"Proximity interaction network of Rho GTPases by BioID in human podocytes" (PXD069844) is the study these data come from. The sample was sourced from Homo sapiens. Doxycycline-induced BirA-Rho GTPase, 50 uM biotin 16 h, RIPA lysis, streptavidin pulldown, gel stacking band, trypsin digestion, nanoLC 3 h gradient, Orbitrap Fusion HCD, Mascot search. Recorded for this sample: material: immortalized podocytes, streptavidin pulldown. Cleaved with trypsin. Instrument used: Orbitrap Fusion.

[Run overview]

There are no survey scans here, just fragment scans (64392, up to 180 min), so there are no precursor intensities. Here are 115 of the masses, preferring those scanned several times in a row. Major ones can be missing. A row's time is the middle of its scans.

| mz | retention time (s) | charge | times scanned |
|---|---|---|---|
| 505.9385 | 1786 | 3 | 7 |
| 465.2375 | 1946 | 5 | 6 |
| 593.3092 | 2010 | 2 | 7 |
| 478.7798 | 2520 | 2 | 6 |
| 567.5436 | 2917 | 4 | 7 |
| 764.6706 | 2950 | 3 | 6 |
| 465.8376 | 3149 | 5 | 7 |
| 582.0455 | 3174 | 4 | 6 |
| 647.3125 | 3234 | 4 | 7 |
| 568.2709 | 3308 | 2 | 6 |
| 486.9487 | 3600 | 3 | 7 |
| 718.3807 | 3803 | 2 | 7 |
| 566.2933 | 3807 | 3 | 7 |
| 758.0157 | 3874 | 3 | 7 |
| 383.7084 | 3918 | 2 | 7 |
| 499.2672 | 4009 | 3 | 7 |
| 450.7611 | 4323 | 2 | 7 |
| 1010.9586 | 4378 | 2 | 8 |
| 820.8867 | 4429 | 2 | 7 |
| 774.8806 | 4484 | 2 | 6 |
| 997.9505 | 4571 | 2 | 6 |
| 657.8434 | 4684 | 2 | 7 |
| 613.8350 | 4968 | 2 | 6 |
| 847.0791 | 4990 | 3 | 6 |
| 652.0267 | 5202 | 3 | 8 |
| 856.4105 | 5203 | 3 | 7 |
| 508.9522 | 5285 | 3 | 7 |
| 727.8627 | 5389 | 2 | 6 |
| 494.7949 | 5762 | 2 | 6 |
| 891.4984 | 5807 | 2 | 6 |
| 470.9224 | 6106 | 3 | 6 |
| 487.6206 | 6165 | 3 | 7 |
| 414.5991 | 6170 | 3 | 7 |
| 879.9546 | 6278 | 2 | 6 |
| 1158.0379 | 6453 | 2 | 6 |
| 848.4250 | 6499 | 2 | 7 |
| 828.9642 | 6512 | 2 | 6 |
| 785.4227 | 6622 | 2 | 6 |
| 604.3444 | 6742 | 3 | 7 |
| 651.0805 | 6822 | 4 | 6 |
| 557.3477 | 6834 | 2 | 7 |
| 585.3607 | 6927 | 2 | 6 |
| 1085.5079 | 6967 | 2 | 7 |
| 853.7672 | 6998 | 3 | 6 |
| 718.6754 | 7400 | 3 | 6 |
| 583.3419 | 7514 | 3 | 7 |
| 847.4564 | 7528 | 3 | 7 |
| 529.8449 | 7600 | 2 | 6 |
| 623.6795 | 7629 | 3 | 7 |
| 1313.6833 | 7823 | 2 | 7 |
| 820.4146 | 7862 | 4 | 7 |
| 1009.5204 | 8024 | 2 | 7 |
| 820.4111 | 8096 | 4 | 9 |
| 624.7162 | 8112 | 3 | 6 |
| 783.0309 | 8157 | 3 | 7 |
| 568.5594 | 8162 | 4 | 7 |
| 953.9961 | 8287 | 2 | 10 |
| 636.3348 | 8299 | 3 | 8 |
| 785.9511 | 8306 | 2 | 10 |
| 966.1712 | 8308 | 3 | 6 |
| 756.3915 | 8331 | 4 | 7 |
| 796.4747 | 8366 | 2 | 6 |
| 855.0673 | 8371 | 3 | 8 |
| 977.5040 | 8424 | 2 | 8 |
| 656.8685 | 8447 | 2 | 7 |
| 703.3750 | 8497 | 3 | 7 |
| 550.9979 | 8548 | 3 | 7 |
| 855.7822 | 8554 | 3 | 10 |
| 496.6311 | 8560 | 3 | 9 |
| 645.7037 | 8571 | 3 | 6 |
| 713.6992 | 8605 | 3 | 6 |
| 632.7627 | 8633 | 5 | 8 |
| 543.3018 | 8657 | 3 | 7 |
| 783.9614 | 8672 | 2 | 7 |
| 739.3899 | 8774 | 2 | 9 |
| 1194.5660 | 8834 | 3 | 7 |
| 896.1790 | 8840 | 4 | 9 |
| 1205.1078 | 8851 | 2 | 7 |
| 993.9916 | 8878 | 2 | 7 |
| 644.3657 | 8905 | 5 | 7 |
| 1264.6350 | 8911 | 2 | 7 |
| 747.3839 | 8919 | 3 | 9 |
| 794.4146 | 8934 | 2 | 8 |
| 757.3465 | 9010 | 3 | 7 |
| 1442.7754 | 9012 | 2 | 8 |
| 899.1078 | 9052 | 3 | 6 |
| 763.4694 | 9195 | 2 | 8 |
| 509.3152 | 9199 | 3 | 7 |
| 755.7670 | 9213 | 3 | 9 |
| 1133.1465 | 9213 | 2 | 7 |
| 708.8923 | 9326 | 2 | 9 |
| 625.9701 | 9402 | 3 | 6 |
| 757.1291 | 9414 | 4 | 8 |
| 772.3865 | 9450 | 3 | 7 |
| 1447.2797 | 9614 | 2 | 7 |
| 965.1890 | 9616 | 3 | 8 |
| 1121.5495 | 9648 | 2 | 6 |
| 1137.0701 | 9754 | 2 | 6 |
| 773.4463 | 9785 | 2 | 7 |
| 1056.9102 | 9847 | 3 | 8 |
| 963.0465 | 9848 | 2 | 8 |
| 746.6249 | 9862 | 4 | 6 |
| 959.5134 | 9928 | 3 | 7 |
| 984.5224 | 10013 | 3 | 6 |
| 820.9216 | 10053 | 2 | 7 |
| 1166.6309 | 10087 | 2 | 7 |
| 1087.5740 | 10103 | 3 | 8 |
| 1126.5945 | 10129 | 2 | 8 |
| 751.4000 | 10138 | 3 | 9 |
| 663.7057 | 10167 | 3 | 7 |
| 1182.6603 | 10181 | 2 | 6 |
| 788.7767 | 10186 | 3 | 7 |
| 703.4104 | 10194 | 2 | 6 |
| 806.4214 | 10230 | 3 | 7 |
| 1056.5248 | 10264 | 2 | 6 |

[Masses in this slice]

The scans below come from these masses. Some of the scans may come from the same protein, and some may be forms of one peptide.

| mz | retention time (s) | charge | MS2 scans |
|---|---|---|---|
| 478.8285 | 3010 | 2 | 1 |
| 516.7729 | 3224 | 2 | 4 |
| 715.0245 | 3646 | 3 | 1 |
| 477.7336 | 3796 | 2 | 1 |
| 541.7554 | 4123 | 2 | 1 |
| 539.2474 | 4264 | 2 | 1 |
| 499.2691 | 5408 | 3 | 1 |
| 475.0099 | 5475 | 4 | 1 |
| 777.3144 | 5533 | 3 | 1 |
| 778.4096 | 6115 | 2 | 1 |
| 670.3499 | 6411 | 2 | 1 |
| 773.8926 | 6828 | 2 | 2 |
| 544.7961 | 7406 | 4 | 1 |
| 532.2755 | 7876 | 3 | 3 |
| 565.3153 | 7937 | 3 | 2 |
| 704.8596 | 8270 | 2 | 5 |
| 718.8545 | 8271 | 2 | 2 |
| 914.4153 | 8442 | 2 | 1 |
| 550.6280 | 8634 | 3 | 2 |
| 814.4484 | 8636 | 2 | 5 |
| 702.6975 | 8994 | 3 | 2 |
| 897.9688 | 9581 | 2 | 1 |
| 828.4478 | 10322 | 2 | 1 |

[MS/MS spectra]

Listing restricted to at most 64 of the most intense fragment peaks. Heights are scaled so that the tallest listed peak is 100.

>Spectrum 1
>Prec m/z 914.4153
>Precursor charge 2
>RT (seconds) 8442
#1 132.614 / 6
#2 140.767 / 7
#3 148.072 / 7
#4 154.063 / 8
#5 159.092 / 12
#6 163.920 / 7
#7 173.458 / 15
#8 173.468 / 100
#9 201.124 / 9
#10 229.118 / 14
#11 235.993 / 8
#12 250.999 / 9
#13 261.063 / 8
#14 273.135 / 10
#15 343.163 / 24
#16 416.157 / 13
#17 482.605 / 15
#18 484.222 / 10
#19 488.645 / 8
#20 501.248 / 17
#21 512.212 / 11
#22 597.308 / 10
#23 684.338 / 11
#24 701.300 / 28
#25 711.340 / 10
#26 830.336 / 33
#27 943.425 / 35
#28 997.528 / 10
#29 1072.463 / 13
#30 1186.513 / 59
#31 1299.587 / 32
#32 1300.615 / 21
Suggested sequence: LDNWLNELETYC(cm)TR (high)
Fragment ions:
  159.092 imm. W
  201.124 a2
  229.118 b2
  343.163 b3
  416.157 int DNW
  512.212 b4-NH3
  701.300 y5
  830.336 y6
  943.425 y7
  1072.463 y8
  1186.513 y9
  1299.587 y10

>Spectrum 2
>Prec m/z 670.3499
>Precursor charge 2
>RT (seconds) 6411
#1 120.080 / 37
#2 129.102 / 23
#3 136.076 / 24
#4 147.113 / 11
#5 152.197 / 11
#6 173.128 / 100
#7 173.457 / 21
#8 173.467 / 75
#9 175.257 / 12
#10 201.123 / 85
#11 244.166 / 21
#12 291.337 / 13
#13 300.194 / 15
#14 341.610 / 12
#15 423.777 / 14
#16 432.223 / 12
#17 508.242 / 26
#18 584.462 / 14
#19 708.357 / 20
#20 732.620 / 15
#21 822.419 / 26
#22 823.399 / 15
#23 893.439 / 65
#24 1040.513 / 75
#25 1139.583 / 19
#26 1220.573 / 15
Suggested sequence: SLVFANSISC(cm)IK (high)
Fragment ions:
  120.080 imm. F
  129.102 y1-H2O
  147.113 y1
  173.128 a2
  201.123 b2
  300.194 b3
  432.223 int VFAN
  508.242 y4
  708.357 y6
  822.419 y7
  893.439 y8
  1040.513 y9
  1139.583 y10

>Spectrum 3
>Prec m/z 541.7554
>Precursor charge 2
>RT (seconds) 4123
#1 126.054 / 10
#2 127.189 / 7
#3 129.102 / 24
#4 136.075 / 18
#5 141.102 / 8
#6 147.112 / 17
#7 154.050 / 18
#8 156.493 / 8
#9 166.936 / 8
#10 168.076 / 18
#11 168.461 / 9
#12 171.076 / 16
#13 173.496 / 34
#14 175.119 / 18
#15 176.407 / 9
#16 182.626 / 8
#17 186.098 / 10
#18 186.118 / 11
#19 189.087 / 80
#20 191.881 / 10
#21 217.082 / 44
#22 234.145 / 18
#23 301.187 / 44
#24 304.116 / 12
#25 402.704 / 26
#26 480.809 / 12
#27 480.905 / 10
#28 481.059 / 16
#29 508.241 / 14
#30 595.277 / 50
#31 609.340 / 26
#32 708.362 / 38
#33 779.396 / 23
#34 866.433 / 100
Suggested sequence: SESALSC(cm)LSK (high)
Fragment ions:
  129.102 y1-H2O
  147.112 y1
  189.087 a2
  217.082 b2
  234.145 y2
  304.116 b3
  508.241 y4
  595.277 y5
  708.362 y6
  779.396 y7
  866.433 y8

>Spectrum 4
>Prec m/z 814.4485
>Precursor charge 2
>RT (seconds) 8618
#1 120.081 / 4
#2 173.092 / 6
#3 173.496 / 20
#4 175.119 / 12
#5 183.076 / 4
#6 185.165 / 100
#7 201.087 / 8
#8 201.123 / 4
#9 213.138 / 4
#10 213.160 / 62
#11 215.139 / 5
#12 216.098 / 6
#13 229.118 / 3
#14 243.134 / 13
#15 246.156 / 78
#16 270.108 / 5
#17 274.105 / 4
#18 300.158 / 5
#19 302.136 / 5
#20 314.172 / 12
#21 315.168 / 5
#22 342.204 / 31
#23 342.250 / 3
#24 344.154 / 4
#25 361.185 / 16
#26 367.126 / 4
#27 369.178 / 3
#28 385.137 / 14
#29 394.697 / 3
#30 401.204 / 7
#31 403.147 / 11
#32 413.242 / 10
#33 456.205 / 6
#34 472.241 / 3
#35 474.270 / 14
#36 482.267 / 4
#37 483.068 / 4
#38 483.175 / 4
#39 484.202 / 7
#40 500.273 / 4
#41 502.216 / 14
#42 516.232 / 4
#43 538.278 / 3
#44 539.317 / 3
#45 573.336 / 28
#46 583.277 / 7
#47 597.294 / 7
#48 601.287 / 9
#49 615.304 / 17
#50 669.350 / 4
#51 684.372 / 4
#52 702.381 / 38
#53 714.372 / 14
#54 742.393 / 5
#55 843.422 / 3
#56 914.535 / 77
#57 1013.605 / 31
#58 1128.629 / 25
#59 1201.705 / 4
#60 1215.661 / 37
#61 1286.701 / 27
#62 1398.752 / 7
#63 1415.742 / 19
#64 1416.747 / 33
Suggested sequence: VIEASDVVLEVLDAR (high)
Fragment ions:
  173.092 int EA-CO
  175.119 y1
  183.076 int EA-H2O
  185.165 a2
  201.087 int EA
  201.123 int EV-CO
  213.160 b2
  215.139 int IE-CO
  229.118 int EV
  243.134 int IE
  246.156 y2
  274.105 int ASD
  300.158 int LDA
  302.136 int SDV
  314.172 int IEA
  342.204 b3
  344.154 y3-NH3
  361.185 y3
  401.204 int IEAS
  403.147 int EASD
  413.242 b4
  474.270 y4
  482.267 b5-H2O
  500.273 b5
  573.336 y5
  597.294 b6-H2O
  615.304 b6
  684.372 y6-H2O
  702.381 y6
  714.372 b7
  914.535 y8
  1013.605 y9
  1128.629 y10
  1215.661 y11
  1286.701 y12
  1415.742 y13
  1416.747 y13 isotope

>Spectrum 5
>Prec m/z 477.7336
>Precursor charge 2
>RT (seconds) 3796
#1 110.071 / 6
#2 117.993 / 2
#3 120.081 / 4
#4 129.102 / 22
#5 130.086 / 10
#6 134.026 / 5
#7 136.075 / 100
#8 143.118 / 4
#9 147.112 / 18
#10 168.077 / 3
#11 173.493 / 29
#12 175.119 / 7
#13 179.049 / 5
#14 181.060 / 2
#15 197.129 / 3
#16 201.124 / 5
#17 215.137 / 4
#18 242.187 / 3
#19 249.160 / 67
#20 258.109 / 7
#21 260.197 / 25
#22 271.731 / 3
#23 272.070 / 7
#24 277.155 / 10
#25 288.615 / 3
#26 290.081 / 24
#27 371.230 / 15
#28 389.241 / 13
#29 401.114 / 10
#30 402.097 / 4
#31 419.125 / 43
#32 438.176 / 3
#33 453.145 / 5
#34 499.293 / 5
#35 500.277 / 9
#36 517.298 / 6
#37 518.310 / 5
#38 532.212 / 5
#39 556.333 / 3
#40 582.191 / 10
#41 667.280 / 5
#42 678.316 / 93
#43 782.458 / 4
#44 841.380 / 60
Suggested sequence: LYC(cm)QELK (high)
Fragment ions:
  129.102 y1-H2O
  130.086 y1-NH3
  136.075 imm. Y
  147.112 y1
  242.187 y2-H2O
  249.160 a2
  258.109 int QE
  260.197 y2
  277.155 b2
  290.081 int C(cm)Q
  371.230 y3-H2O
  389.241 y3
  401.114 int C(cm)QE-H2O
  419.125 int C(cm)QE
  438.176 b3
  453.145 int YC(cm)Q
  499.293 y4-H2O
  500.277 y4-NH3
  517.298 y4
  532.212 int C(cm)QEL
  582.191 int YC(cm)QE
  678.316 y5
  841.380 y6

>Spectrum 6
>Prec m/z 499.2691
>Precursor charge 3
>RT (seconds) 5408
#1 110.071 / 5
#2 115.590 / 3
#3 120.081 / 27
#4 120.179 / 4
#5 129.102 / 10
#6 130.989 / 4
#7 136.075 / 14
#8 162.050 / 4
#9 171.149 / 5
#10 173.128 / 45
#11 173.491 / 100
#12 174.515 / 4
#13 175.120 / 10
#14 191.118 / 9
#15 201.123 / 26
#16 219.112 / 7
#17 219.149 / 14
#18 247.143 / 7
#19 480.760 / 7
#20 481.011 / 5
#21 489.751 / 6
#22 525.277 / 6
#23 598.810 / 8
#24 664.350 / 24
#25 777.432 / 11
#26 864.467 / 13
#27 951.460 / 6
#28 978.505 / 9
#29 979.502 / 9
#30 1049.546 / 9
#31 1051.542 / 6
Compared with scan 2, the neutral mass is about 156.10 Da heavier. Recurring here: scan 2's b2. Moved by the same mass: that scan's y4 to 664.350 (y5 here), y6 to 864.467 (y7 here), y7 to 978.505 (y8 here), y8 to 1049.546 (y9 here).
Suggested sequence: SLVFANSISC(cm)IKR (high)
Fragment ions:
  120.081 imm. F
  173.128 a2
  175.120 y1
  191.118 int FA-CO
  201.123 b2
  219.112 int FA
  219.149 int VF-CO
  247.143 int VF
  489.751 y8++
  525.277 y9++
  598.810 y10++
  664.350 y5
  777.432 y6
  864.467 y7
  978.505 y8
  979.502 y8 isotope
  1049.546 y9

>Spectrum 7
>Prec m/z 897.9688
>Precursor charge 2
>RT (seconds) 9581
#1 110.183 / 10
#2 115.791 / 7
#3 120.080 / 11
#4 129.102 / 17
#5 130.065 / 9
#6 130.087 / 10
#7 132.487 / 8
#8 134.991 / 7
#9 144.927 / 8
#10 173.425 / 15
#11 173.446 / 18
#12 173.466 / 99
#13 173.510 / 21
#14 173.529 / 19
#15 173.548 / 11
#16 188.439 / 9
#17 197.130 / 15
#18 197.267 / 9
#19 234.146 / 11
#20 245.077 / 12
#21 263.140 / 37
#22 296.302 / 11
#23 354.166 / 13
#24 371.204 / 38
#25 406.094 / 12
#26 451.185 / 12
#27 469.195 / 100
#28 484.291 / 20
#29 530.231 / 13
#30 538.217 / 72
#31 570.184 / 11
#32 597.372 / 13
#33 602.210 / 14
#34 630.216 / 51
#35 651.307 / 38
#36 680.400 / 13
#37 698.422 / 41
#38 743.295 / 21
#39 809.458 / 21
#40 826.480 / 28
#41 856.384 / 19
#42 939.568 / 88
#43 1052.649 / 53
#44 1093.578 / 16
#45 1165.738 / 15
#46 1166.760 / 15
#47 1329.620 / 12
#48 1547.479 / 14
Suggested sequence: (pyro)-QLEDC(cm)LILQTLLHSK (high)
Fragment ions:
  129.102 y1-H2O
  130.087 y1-NH3
  197.130 a2
  234.146 y2
  245.077 int ED
  354.166 b3
  371.204 y3
  406.094 int EDC(cm)
  451.185 b4-H2O
  469.195 b4
  484.291 y4
  597.372 y5
  630.216 b5
  698.422 y6
  743.295 b6
  809.458 y7-NH3
  826.480 y7
  856.384 b7
  939.568 y8
  1052.649 y9
  1165.738 y10

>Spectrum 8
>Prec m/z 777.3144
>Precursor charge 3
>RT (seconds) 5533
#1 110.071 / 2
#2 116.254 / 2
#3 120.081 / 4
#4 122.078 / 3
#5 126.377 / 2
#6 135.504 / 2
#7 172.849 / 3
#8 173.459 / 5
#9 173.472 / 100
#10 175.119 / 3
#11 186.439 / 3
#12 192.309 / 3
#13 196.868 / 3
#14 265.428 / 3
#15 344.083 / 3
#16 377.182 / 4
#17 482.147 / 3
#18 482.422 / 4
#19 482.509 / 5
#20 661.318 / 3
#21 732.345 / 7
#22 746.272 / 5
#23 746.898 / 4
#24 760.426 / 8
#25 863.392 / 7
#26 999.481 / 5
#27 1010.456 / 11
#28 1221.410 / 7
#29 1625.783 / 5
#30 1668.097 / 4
Suggested sequence: REC(cm)PSDEC(cm)GAGVFMASHFDR (fairly high)
Fragment ions:
  110.071 imm. H
  120.081 imm. F
  175.119 y1
  661.318 y5
  732.345 y6
  746.272 b6
  863.392 y7
  1010.456 y8
  1221.410 b11

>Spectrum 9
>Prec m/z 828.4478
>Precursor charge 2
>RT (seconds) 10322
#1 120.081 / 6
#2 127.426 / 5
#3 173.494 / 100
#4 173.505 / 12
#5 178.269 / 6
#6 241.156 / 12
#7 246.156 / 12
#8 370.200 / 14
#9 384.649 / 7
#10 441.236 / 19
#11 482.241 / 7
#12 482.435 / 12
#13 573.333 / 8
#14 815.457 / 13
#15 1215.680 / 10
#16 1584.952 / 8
Suggested sequence: (fo)-VIEASDVVLEVLDAR (low)
Fragment ions:
  241.156 b2
  246.156 y2
  370.200 b3
  441.236 b4
  573.333 y5
  815.457 y7
  1215.680 y11

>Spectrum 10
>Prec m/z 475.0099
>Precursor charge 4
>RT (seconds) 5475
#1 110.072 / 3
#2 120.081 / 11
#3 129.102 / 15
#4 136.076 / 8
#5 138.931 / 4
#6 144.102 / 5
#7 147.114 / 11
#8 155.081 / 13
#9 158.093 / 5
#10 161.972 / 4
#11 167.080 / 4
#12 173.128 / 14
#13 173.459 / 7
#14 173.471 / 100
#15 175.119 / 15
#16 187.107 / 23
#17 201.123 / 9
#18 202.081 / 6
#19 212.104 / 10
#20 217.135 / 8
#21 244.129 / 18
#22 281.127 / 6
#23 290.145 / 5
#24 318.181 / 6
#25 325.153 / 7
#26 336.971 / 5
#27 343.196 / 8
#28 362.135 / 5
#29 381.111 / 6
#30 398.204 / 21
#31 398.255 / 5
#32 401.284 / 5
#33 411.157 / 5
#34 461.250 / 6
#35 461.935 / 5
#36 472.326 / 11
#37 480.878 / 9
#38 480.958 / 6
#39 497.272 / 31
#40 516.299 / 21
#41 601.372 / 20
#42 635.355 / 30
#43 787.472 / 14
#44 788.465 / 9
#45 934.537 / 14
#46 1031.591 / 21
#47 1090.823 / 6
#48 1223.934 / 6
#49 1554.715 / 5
Suggested sequence: KDPGVPNSAPFK(cm)EALLR (medium)
Fragment ions:
  120.081 imm. F
  158.093 y1-NH3
  175.119 y1
  244.129 b2
  398.204 b4
  401.284 y3
  472.326 y4
  497.272 b5
  516.299 y8++
  601.372 y5
  787.472 y6
  934.537 y7
  1031.591 y8

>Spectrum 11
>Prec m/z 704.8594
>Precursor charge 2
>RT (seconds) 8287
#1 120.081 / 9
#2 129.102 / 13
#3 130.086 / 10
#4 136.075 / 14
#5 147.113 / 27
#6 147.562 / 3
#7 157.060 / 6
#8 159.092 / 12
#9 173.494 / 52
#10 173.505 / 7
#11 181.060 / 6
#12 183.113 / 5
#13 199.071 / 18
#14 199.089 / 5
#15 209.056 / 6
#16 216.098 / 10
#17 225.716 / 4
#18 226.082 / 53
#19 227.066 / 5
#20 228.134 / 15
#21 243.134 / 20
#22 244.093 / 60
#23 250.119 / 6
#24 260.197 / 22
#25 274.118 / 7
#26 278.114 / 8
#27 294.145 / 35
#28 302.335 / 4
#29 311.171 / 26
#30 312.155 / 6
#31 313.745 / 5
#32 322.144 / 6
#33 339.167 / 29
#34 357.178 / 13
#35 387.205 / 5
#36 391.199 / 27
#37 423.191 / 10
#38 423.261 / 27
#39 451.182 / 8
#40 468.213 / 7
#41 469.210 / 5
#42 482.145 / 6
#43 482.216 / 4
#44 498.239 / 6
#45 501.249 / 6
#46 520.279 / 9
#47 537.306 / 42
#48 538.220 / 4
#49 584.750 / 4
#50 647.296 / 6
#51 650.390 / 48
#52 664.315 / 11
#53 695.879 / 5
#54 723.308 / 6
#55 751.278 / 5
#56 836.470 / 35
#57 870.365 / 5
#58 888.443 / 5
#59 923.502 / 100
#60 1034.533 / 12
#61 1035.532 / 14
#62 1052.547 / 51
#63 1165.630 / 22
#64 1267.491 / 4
Suggested sequence: ENLESWLNYLK (high)
Fragment ions:
  129.102 y1-H2O
  130.086 y1-NH3
  136.075 imm. Y
  147.113 y1
  159.092 imm. W
  216.098 a2
  226.082 b2-H2O
  227.066 b2-NH3
  228.134 int NL
  243.134 int LE
  244.093 b2
  250.119 int NY-CO
  260.197 y2
  274.118 int SW
  278.114 int NY
  339.167 b3-H2O
  357.178 b3
  387.205 int SWL
  391.199 int LNY
  423.261 y3
  468.213 b4-H2O
  501.249 int SWLN
  520.279 y4-NH3
  537.306 y4
  650.390 y5
  836.470 y6
  923.502 y7
  1034.533 y8-H2O
  1035.532 y8-H2O isotope
  1052.547 y8
  1165.630 y9

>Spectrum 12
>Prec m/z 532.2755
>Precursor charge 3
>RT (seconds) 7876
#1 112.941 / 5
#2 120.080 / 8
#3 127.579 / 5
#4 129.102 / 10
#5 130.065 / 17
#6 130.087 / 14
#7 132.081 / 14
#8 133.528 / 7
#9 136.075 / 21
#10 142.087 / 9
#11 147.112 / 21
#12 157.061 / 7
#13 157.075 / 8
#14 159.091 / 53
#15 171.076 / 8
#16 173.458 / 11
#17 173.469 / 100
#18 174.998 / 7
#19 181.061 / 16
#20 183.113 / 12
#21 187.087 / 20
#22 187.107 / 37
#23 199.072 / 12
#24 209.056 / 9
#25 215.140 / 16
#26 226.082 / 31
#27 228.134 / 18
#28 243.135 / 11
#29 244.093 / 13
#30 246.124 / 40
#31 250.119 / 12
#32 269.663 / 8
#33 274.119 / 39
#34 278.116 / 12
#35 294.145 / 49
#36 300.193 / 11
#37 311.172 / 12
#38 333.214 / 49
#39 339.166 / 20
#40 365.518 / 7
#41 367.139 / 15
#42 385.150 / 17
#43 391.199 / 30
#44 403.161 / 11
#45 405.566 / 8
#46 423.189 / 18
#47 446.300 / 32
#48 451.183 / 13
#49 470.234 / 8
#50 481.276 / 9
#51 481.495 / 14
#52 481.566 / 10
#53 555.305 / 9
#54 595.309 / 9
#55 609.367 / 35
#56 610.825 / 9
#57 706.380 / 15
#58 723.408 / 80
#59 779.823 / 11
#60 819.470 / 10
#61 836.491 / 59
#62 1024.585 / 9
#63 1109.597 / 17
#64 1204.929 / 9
Compared with scan 11, the neutral mass is about 186.10 Da heavier. The peaks in common include scan 11's b2 and y1. Shifted by that mass: scan 11's y2 to 446.300 (y3 here), y3 to 609.367 (y4 here), y4 to 723.408 (y5 here), y5 to 836.491 (y6 here), y7 to 1109.597 (y8 here).
Suggested sequence: ENLESWLNYLK(cm)K (medium)
Fragment ions:
  129.102 y1-H2O
  130.087 y1-NH3
  136.075 imm. Y
  147.112 y1
  159.091 imm. W
  215.140 y3-NH3++
  226.082 b2-H2O
  228.134 int NL
  243.135 int LE
  244.093 b2
  246.124 int SW-CO
  250.119 int NY-CO
  274.119 int SW
  278.116 int NY
  300.193 int LK(cm)
  333.214 y2
  339.166 b3-H2O
  385.150 int ESW-H2O
  391.199 int LNY
  403.161 int ESW
  446.300 y3
  555.305 y8++
  609.367 y4
  610.825 y9-H2O++
  706.380 y5-NH3
  723.408 y5
  819.470 y6-NH3
  836.491 y6
  1109.597 y8

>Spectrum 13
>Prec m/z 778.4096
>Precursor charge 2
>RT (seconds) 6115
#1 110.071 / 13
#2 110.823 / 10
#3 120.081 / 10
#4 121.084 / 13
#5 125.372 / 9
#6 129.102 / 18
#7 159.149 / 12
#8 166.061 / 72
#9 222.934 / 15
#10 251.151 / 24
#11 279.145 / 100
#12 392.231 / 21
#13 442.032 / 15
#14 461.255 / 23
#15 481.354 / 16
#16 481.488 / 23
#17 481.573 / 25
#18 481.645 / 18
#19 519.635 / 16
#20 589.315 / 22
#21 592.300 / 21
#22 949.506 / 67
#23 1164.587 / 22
Suggested sequence: (fo)-HLLSQPLFTESQK (low)
Fragment ions:
  110.071 imm. H
  120.081 imm. F
  129.102 y1-H2O
  166.061 b1
  251.151 a2
  279.145 b2
  392.231 b3
  461.255 b4-H2O
  589.315 b5-H2O
  592.300 y5
  949.506 y8
  1164.587 y10

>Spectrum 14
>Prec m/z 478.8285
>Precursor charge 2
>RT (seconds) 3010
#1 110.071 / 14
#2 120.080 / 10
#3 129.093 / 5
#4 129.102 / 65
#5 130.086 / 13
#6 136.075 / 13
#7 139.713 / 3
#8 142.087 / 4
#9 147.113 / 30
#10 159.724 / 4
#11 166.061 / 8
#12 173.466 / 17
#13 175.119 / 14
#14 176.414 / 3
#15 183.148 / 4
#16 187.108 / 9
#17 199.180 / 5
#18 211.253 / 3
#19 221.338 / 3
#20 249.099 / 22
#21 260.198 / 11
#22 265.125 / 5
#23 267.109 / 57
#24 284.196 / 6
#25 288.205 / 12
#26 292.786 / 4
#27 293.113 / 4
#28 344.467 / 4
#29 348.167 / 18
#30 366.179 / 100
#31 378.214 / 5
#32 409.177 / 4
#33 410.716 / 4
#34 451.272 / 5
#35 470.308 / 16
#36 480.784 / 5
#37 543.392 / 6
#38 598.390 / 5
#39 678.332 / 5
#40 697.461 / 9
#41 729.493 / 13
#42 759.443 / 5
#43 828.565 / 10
Suggested sequence: KVK(cm)LAVLK (medium)
Fragment ions:
  129.102 y1-H2O
  130.086 y1-NH3
  147.113 y1
  260.198 y2
  470.308 precursor-NH3++
  543.392 y5
  598.390 b5
  697.461 b6
  729.493 y6
  828.565 y7

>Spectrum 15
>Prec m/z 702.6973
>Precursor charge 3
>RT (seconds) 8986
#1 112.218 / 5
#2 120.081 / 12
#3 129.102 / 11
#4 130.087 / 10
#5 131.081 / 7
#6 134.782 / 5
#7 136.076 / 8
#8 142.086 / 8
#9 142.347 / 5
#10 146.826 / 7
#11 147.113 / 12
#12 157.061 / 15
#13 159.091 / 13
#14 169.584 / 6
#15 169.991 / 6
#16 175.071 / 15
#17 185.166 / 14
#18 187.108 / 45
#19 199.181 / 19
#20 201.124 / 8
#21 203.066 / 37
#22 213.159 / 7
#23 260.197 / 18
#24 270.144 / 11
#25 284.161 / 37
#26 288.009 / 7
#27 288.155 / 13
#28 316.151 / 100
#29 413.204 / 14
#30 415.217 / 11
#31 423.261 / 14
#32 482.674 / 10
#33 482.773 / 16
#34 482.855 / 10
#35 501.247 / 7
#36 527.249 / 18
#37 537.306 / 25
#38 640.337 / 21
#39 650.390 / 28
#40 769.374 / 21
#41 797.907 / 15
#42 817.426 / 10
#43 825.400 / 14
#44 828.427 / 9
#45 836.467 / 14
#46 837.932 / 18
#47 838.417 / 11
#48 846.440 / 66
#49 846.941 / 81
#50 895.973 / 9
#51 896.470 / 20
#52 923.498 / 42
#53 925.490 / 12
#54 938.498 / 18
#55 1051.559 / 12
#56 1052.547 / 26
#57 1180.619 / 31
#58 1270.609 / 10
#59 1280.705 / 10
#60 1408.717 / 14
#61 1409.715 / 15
Relative to scan 11, this peptide measures about 697.37 Da heavier. Recurring here: scan 11's y1, y2, y3, y4, y5, y6, y7 and y8.
Suggested sequence: SDLVPK(cm)ENLESWLNYLK (medium)
Fragment ions:
  129.102 y1-H2O
  130.087 y1-NH3
  136.076 imm. Y
  147.113 y1
  159.091 imm. W
  175.071 a2
  185.166 int LV-CO
  203.066 b2
  213.159 int LV
  260.197 y2
  284.161 int PK(cm)
  288.155 a3
  316.151 b3
  413.204 int PK(cm)E
  415.217 b4
  423.261 y3
  501.247 int SWLN
  527.249 int PK(cm)EN
  537.306 y4
  640.337 y10++
  650.390 y5
  769.374 int PK(cm)ENLE
  797.907 y12++
  836.467 y6
  837.932 y13-NH3++
  846.440 y13++
  846.941 y13++ isotope
  895.973 y14++
  923.498 y7
  1052.547 y8
  1270.609 b11
  1408.717 y11
  1409.715 y11 isotope

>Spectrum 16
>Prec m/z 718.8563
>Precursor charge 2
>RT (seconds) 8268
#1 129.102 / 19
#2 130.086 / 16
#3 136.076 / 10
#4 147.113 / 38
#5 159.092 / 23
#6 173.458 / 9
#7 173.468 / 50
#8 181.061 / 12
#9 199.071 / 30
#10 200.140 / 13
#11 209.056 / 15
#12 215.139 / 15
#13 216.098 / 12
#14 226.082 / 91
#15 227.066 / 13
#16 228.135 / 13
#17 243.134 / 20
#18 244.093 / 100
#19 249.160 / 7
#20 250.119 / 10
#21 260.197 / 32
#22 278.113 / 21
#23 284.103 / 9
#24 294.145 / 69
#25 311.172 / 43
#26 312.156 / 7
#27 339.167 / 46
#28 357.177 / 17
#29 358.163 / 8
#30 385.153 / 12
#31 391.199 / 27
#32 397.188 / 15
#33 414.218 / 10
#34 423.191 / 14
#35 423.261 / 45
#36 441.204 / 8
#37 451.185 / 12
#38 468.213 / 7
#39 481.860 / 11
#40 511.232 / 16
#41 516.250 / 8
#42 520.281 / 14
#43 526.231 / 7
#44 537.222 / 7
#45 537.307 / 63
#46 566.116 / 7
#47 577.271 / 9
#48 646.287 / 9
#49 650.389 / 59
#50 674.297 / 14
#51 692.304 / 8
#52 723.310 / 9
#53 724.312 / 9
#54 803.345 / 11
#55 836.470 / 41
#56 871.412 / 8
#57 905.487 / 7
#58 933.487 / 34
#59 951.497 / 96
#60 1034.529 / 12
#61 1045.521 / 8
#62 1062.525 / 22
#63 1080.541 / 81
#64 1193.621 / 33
Against scan 11, the neutral mass is about 27.99 Da heavier. The peaks in common include that scan's b2, b3, y1, y2, y3, y4, y5 and y6. Shifted by that mass: scan 11's y7 to 951.497, y8 to 1080.541, y9 to 1193.621.
Suggested sequence: ENLES(fo)WLNYLK (fairly high)
Fragment ions:
  129.102 y1-H2O
  130.086 y1-NH3
  136.076 imm. Y
  147.113 y1
  159.092 imm. W
  200.140 int NL-CO
  215.139 int LE-CO
  216.098 a2
  226.082 b2-H2O
  227.066 b2-NH3
  228.135 int NL
  243.134 int LE
  244.093 b2
  250.119 int NY-CO
  260.197 y2
  278.113 int NY
  339.167 b3-H2O
  357.177 b3
  358.163 int LES(fo)
  391.199 int LNY
  423.261 y3
  468.213 b4-H2O
  520.281 y4-NH3
  537.307 y4
  650.389 y5
  836.470 y6
  933.487 y7-H2O
  951.497 y7
  1062.525 y8-H2O
  1080.541 y8
  1193.621 y9

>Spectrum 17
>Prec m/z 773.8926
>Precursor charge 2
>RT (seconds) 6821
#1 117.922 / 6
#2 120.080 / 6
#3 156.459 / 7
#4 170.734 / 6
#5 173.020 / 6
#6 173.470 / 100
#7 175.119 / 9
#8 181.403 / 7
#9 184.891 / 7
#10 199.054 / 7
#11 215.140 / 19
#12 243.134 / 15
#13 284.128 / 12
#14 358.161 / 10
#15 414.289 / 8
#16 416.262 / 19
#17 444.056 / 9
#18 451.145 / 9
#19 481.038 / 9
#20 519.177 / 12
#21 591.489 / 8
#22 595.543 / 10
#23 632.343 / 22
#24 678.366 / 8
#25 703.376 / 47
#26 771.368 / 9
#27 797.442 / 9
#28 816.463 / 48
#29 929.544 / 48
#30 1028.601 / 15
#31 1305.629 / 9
Suggested sequence: LEDC(cm)VLLATDVAAR (high)
Fragment ions:
  175.119 y1
  215.140 a2
  243.134 b2
  358.161 b3
  416.262 y4
  519.177 b4
  632.343 y6
  703.376 y7
  816.463 y8
  929.544 y9

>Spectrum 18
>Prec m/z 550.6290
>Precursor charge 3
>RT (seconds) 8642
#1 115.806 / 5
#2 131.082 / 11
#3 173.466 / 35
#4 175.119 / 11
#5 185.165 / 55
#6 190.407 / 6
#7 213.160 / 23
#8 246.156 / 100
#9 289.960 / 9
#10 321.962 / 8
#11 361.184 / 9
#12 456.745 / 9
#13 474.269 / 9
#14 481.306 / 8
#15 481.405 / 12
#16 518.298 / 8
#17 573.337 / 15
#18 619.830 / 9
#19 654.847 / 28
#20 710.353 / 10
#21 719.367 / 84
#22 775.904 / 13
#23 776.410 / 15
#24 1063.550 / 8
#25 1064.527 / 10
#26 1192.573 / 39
Compared with scan 4, the neutral mass is about 21.98 Da heavier. Shared peaks include scan 4's b2, y1, y2, y3, y4 and y5.
Suggested sequence: VIEASDVVLEVLDAR with a sodium ion in place of a proton (+21.982 Da); the site is not settled (fairly high)
Fragment ions:
  175.119 y1
  185.165 a2
  213.160 b2
  246.156 y2
  361.184 y3
  474.269 y4
  518.298 y9++
  573.337 y5
  654.847 y12++
  710.353 y13-H2O++
  719.367 y13++
  775.904 y14++
  776.410 y14++ isotope

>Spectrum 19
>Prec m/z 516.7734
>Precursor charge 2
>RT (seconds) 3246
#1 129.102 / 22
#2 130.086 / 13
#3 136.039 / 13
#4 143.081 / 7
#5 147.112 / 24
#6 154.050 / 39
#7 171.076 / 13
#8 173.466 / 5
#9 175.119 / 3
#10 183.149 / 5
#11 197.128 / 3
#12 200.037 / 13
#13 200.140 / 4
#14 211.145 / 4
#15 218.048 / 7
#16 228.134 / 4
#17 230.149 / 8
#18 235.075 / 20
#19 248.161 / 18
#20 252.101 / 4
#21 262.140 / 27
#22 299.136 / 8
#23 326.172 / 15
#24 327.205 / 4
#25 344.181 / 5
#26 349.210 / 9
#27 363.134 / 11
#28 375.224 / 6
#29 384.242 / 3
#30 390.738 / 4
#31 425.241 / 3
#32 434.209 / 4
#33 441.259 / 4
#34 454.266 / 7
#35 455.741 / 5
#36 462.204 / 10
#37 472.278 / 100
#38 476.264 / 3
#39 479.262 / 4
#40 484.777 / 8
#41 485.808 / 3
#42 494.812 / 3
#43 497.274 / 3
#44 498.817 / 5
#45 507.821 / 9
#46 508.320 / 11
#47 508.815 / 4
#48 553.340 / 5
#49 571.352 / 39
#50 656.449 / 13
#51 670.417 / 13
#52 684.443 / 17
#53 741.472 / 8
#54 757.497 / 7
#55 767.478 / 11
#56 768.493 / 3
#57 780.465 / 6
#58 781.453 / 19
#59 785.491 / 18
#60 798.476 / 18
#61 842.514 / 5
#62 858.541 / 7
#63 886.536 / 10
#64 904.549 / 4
Suggested sequence: SM(ox)QVVPLDK (high)
Fragment ions:
  129.102 y1-H2O
  130.086 y1-NH3
  147.112 y1
  171.076 b2-CH4SO
  183.149 int PL-CO
  197.128 int VP
  200.140 int QV-CO
  211.145 int PL
  228.134 int QV
  235.075 b2
  262.140 y2
  299.136 b3-CH4SO
  326.172 int PLD
  327.205 int QVV
  363.134 b3
  375.224 y3
  390.738 y7-H2O++
  425.241 int VPLD
  434.209 a4
  454.266 y4-H2O
  462.204 b4
  472.278 y4
  484.777 precursor-CH4SO++
  497.274 b5-CH4SO
  553.340 y5-H2O
  571.352 y5
  670.417 y6
  780.465 y7-H2O
  781.453 y7-NH3
  798.476 y7
Apparently also in the isolation window: RLLTSITTK, charge 2, m/z 516.82; its peaks: y2 248.161, y3 349.210, b6 684.443, b7 785.491, b8 886.536

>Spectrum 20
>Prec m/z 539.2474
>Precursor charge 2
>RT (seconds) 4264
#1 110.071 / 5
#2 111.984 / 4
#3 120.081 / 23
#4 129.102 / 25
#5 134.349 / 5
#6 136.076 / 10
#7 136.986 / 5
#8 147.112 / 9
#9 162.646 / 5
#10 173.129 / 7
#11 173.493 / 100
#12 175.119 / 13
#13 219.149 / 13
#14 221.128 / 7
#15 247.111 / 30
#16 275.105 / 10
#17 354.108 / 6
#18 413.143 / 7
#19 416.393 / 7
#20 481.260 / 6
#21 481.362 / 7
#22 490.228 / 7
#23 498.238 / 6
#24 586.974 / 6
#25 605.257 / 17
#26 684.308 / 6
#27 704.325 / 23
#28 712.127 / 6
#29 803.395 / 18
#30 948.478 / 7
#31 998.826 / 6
Suggested sequence: C(cm)LVVDEADR (high)
Fragment ions:
  175.119 y1
  247.111 a2
  275.105 b2
  490.228 y4
  605.257 y5
  704.325 y6
  803.395 y7

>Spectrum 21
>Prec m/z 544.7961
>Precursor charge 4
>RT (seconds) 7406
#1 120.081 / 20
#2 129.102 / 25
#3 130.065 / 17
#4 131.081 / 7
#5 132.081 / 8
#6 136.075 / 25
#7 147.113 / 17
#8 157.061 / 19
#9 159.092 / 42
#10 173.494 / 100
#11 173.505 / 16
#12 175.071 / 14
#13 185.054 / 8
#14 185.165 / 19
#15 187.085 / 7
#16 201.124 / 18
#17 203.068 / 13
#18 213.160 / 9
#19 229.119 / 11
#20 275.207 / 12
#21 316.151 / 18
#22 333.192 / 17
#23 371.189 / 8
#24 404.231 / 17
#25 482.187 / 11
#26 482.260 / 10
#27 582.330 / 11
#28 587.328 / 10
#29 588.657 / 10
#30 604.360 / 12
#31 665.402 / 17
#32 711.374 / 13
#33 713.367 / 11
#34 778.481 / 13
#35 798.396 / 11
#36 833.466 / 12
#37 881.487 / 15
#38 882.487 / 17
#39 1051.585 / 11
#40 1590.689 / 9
Suggested sequence: SDLVPKENLESWLNYLKK (fairly high)
Fragment ions:
  129.102 y1-H2O
  136.075 imm. Y
  147.113 y1
  159.092 imm. W
  175.071 a2
  185.054 b2-H2O
  203.068 b2
  275.207 y2
  316.151 b3
  665.402 y5
  778.481 y6
  881.487 y14++
  1051.585 y8

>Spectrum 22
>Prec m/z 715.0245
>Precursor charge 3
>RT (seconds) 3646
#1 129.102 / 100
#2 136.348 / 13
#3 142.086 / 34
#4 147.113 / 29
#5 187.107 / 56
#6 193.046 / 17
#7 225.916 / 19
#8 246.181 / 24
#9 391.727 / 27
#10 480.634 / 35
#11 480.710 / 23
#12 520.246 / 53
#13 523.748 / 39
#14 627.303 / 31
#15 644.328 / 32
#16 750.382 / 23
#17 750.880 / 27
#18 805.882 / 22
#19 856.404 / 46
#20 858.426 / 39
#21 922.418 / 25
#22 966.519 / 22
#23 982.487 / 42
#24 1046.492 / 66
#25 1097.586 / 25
Suggested sequence: K(cm)LETNPDIKPSNVEPM(ox)EK (very low)
Fragment ions:
  129.102 y1-H2O
  142.086 b2-NH3++
  147.113 y1
  520.246 y4
  523.748 y9++
  627.303 b5-NH3
  644.328 b5
  750.382 y13++
  750.880 y13++ isotope
  856.404 b7
  982.487 y9-CH4SO
  1046.492 y9
  1097.586 b9

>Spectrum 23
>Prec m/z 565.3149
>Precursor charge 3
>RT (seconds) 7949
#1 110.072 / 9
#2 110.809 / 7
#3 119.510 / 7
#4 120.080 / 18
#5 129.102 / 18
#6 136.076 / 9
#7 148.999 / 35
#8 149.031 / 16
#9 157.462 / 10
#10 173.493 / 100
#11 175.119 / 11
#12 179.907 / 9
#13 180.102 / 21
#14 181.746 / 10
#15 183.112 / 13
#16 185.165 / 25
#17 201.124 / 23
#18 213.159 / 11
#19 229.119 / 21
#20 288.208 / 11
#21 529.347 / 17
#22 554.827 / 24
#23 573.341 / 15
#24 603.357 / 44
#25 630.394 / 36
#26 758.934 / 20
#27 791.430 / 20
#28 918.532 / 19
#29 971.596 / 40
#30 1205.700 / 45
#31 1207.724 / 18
Suggested sequence: IDLM(ox)PHDLITQLLR (high)
Fragment ions:
  110.072 imm. H
  175.119 y1
  201.124 a2
  229.119 b2
  288.208 y2
  529.347 y4
  554.827 y9++
  603.357 y10++
  630.394 y5
  971.596 y8
  1205.700 y10

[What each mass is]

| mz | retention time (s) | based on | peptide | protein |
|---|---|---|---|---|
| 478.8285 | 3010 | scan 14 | KVK(cm)LAVLK (uncertain) | RPS27A, if the peptide is right |
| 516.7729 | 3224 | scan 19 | SM(ox)QVVPLDK | GNL3 |
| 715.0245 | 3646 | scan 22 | K(cm)LETNPDIKPSNVEPM(ox)EK (only a guess) | GNL3, if the peptide is right |
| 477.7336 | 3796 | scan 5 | LYC(cm)QELK | GNL3 |
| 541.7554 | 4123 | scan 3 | SESALSC(cm)LSK | DDX24 |
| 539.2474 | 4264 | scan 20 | C(cm)LVVDEADR | DDX24 |
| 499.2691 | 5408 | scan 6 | SLVFANSISC(cm)IKR | DDX24 |
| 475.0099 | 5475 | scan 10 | KDPGVPNSAPFK(cm)EALLR (uncertain) | GNL3, if the peptide is right |
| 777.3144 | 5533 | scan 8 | REC(cm)PSDEC(cm)GAGVFMASHFDR | RPS27A |
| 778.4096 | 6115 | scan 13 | (fo)-HLLSQPLFTESQK (only a guess) | DDX24, if the peptide is right |
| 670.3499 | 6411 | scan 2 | SLVFANSISC(cm)IK | DDX24 |
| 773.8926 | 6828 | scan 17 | LEDC(cm)VLLATDVAAR | DDX24 |
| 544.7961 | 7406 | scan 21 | SDLVPKENLESWLNYLKK | GNL3 |
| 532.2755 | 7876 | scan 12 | ENLESWLNYLK(cm)K (uncertain) | GNL3, if the peptide is right |
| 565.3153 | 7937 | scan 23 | IDLM(ox)PHDLITQLLR | TUBGCP2 |
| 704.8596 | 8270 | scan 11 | ENLESWLNYLK | GNL3 |
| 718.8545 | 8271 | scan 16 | ENLES(fo)WLNYLK | GNL3 |
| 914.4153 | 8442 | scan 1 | LDNWLNELETYC(cm)TR | RAB18 |
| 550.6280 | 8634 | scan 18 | VIEASDVVLEVLDAR + a sodium ion in place of a proton (+21.982 Da) (site open) | GNL3 |
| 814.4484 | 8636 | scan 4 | VIEASDVVLEVLDAR | GNL3 |
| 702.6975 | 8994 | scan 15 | SDLVPK(cm)ENLESWLNYLK (uncertain) | GNL3, if the peptide is right |
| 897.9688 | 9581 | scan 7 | (pyro)-QLEDC(cm)LILQTLLHSK | RAB3GAP2 |
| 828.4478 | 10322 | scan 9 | (fo)-VIEASDVVLEVLDAR (only a guess) | GNL3, if the peptide is right |

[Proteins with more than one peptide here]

- Scans 2, 3, 6, 17 and 20: 5 peptides of ATP-dependent RNA helicase DDX24 (DDX24, Q9GZR7). These scans cover residues 467-475, 590-602, 636-649 and 826-835 of its 859 residues. Scan 13 may belong here too.
- Scans 4, 5, 11, 16, 18, 19 and 21: 5 peptides of Guanine nucleotide-binding protein-like 3 (GNL3, Q9BVP2). These scans cover residues 129-135, 137-151, 180-197 and 291-299 of its 549 residues. Scans 9, 10, 12, 15 and 22 may belong here too.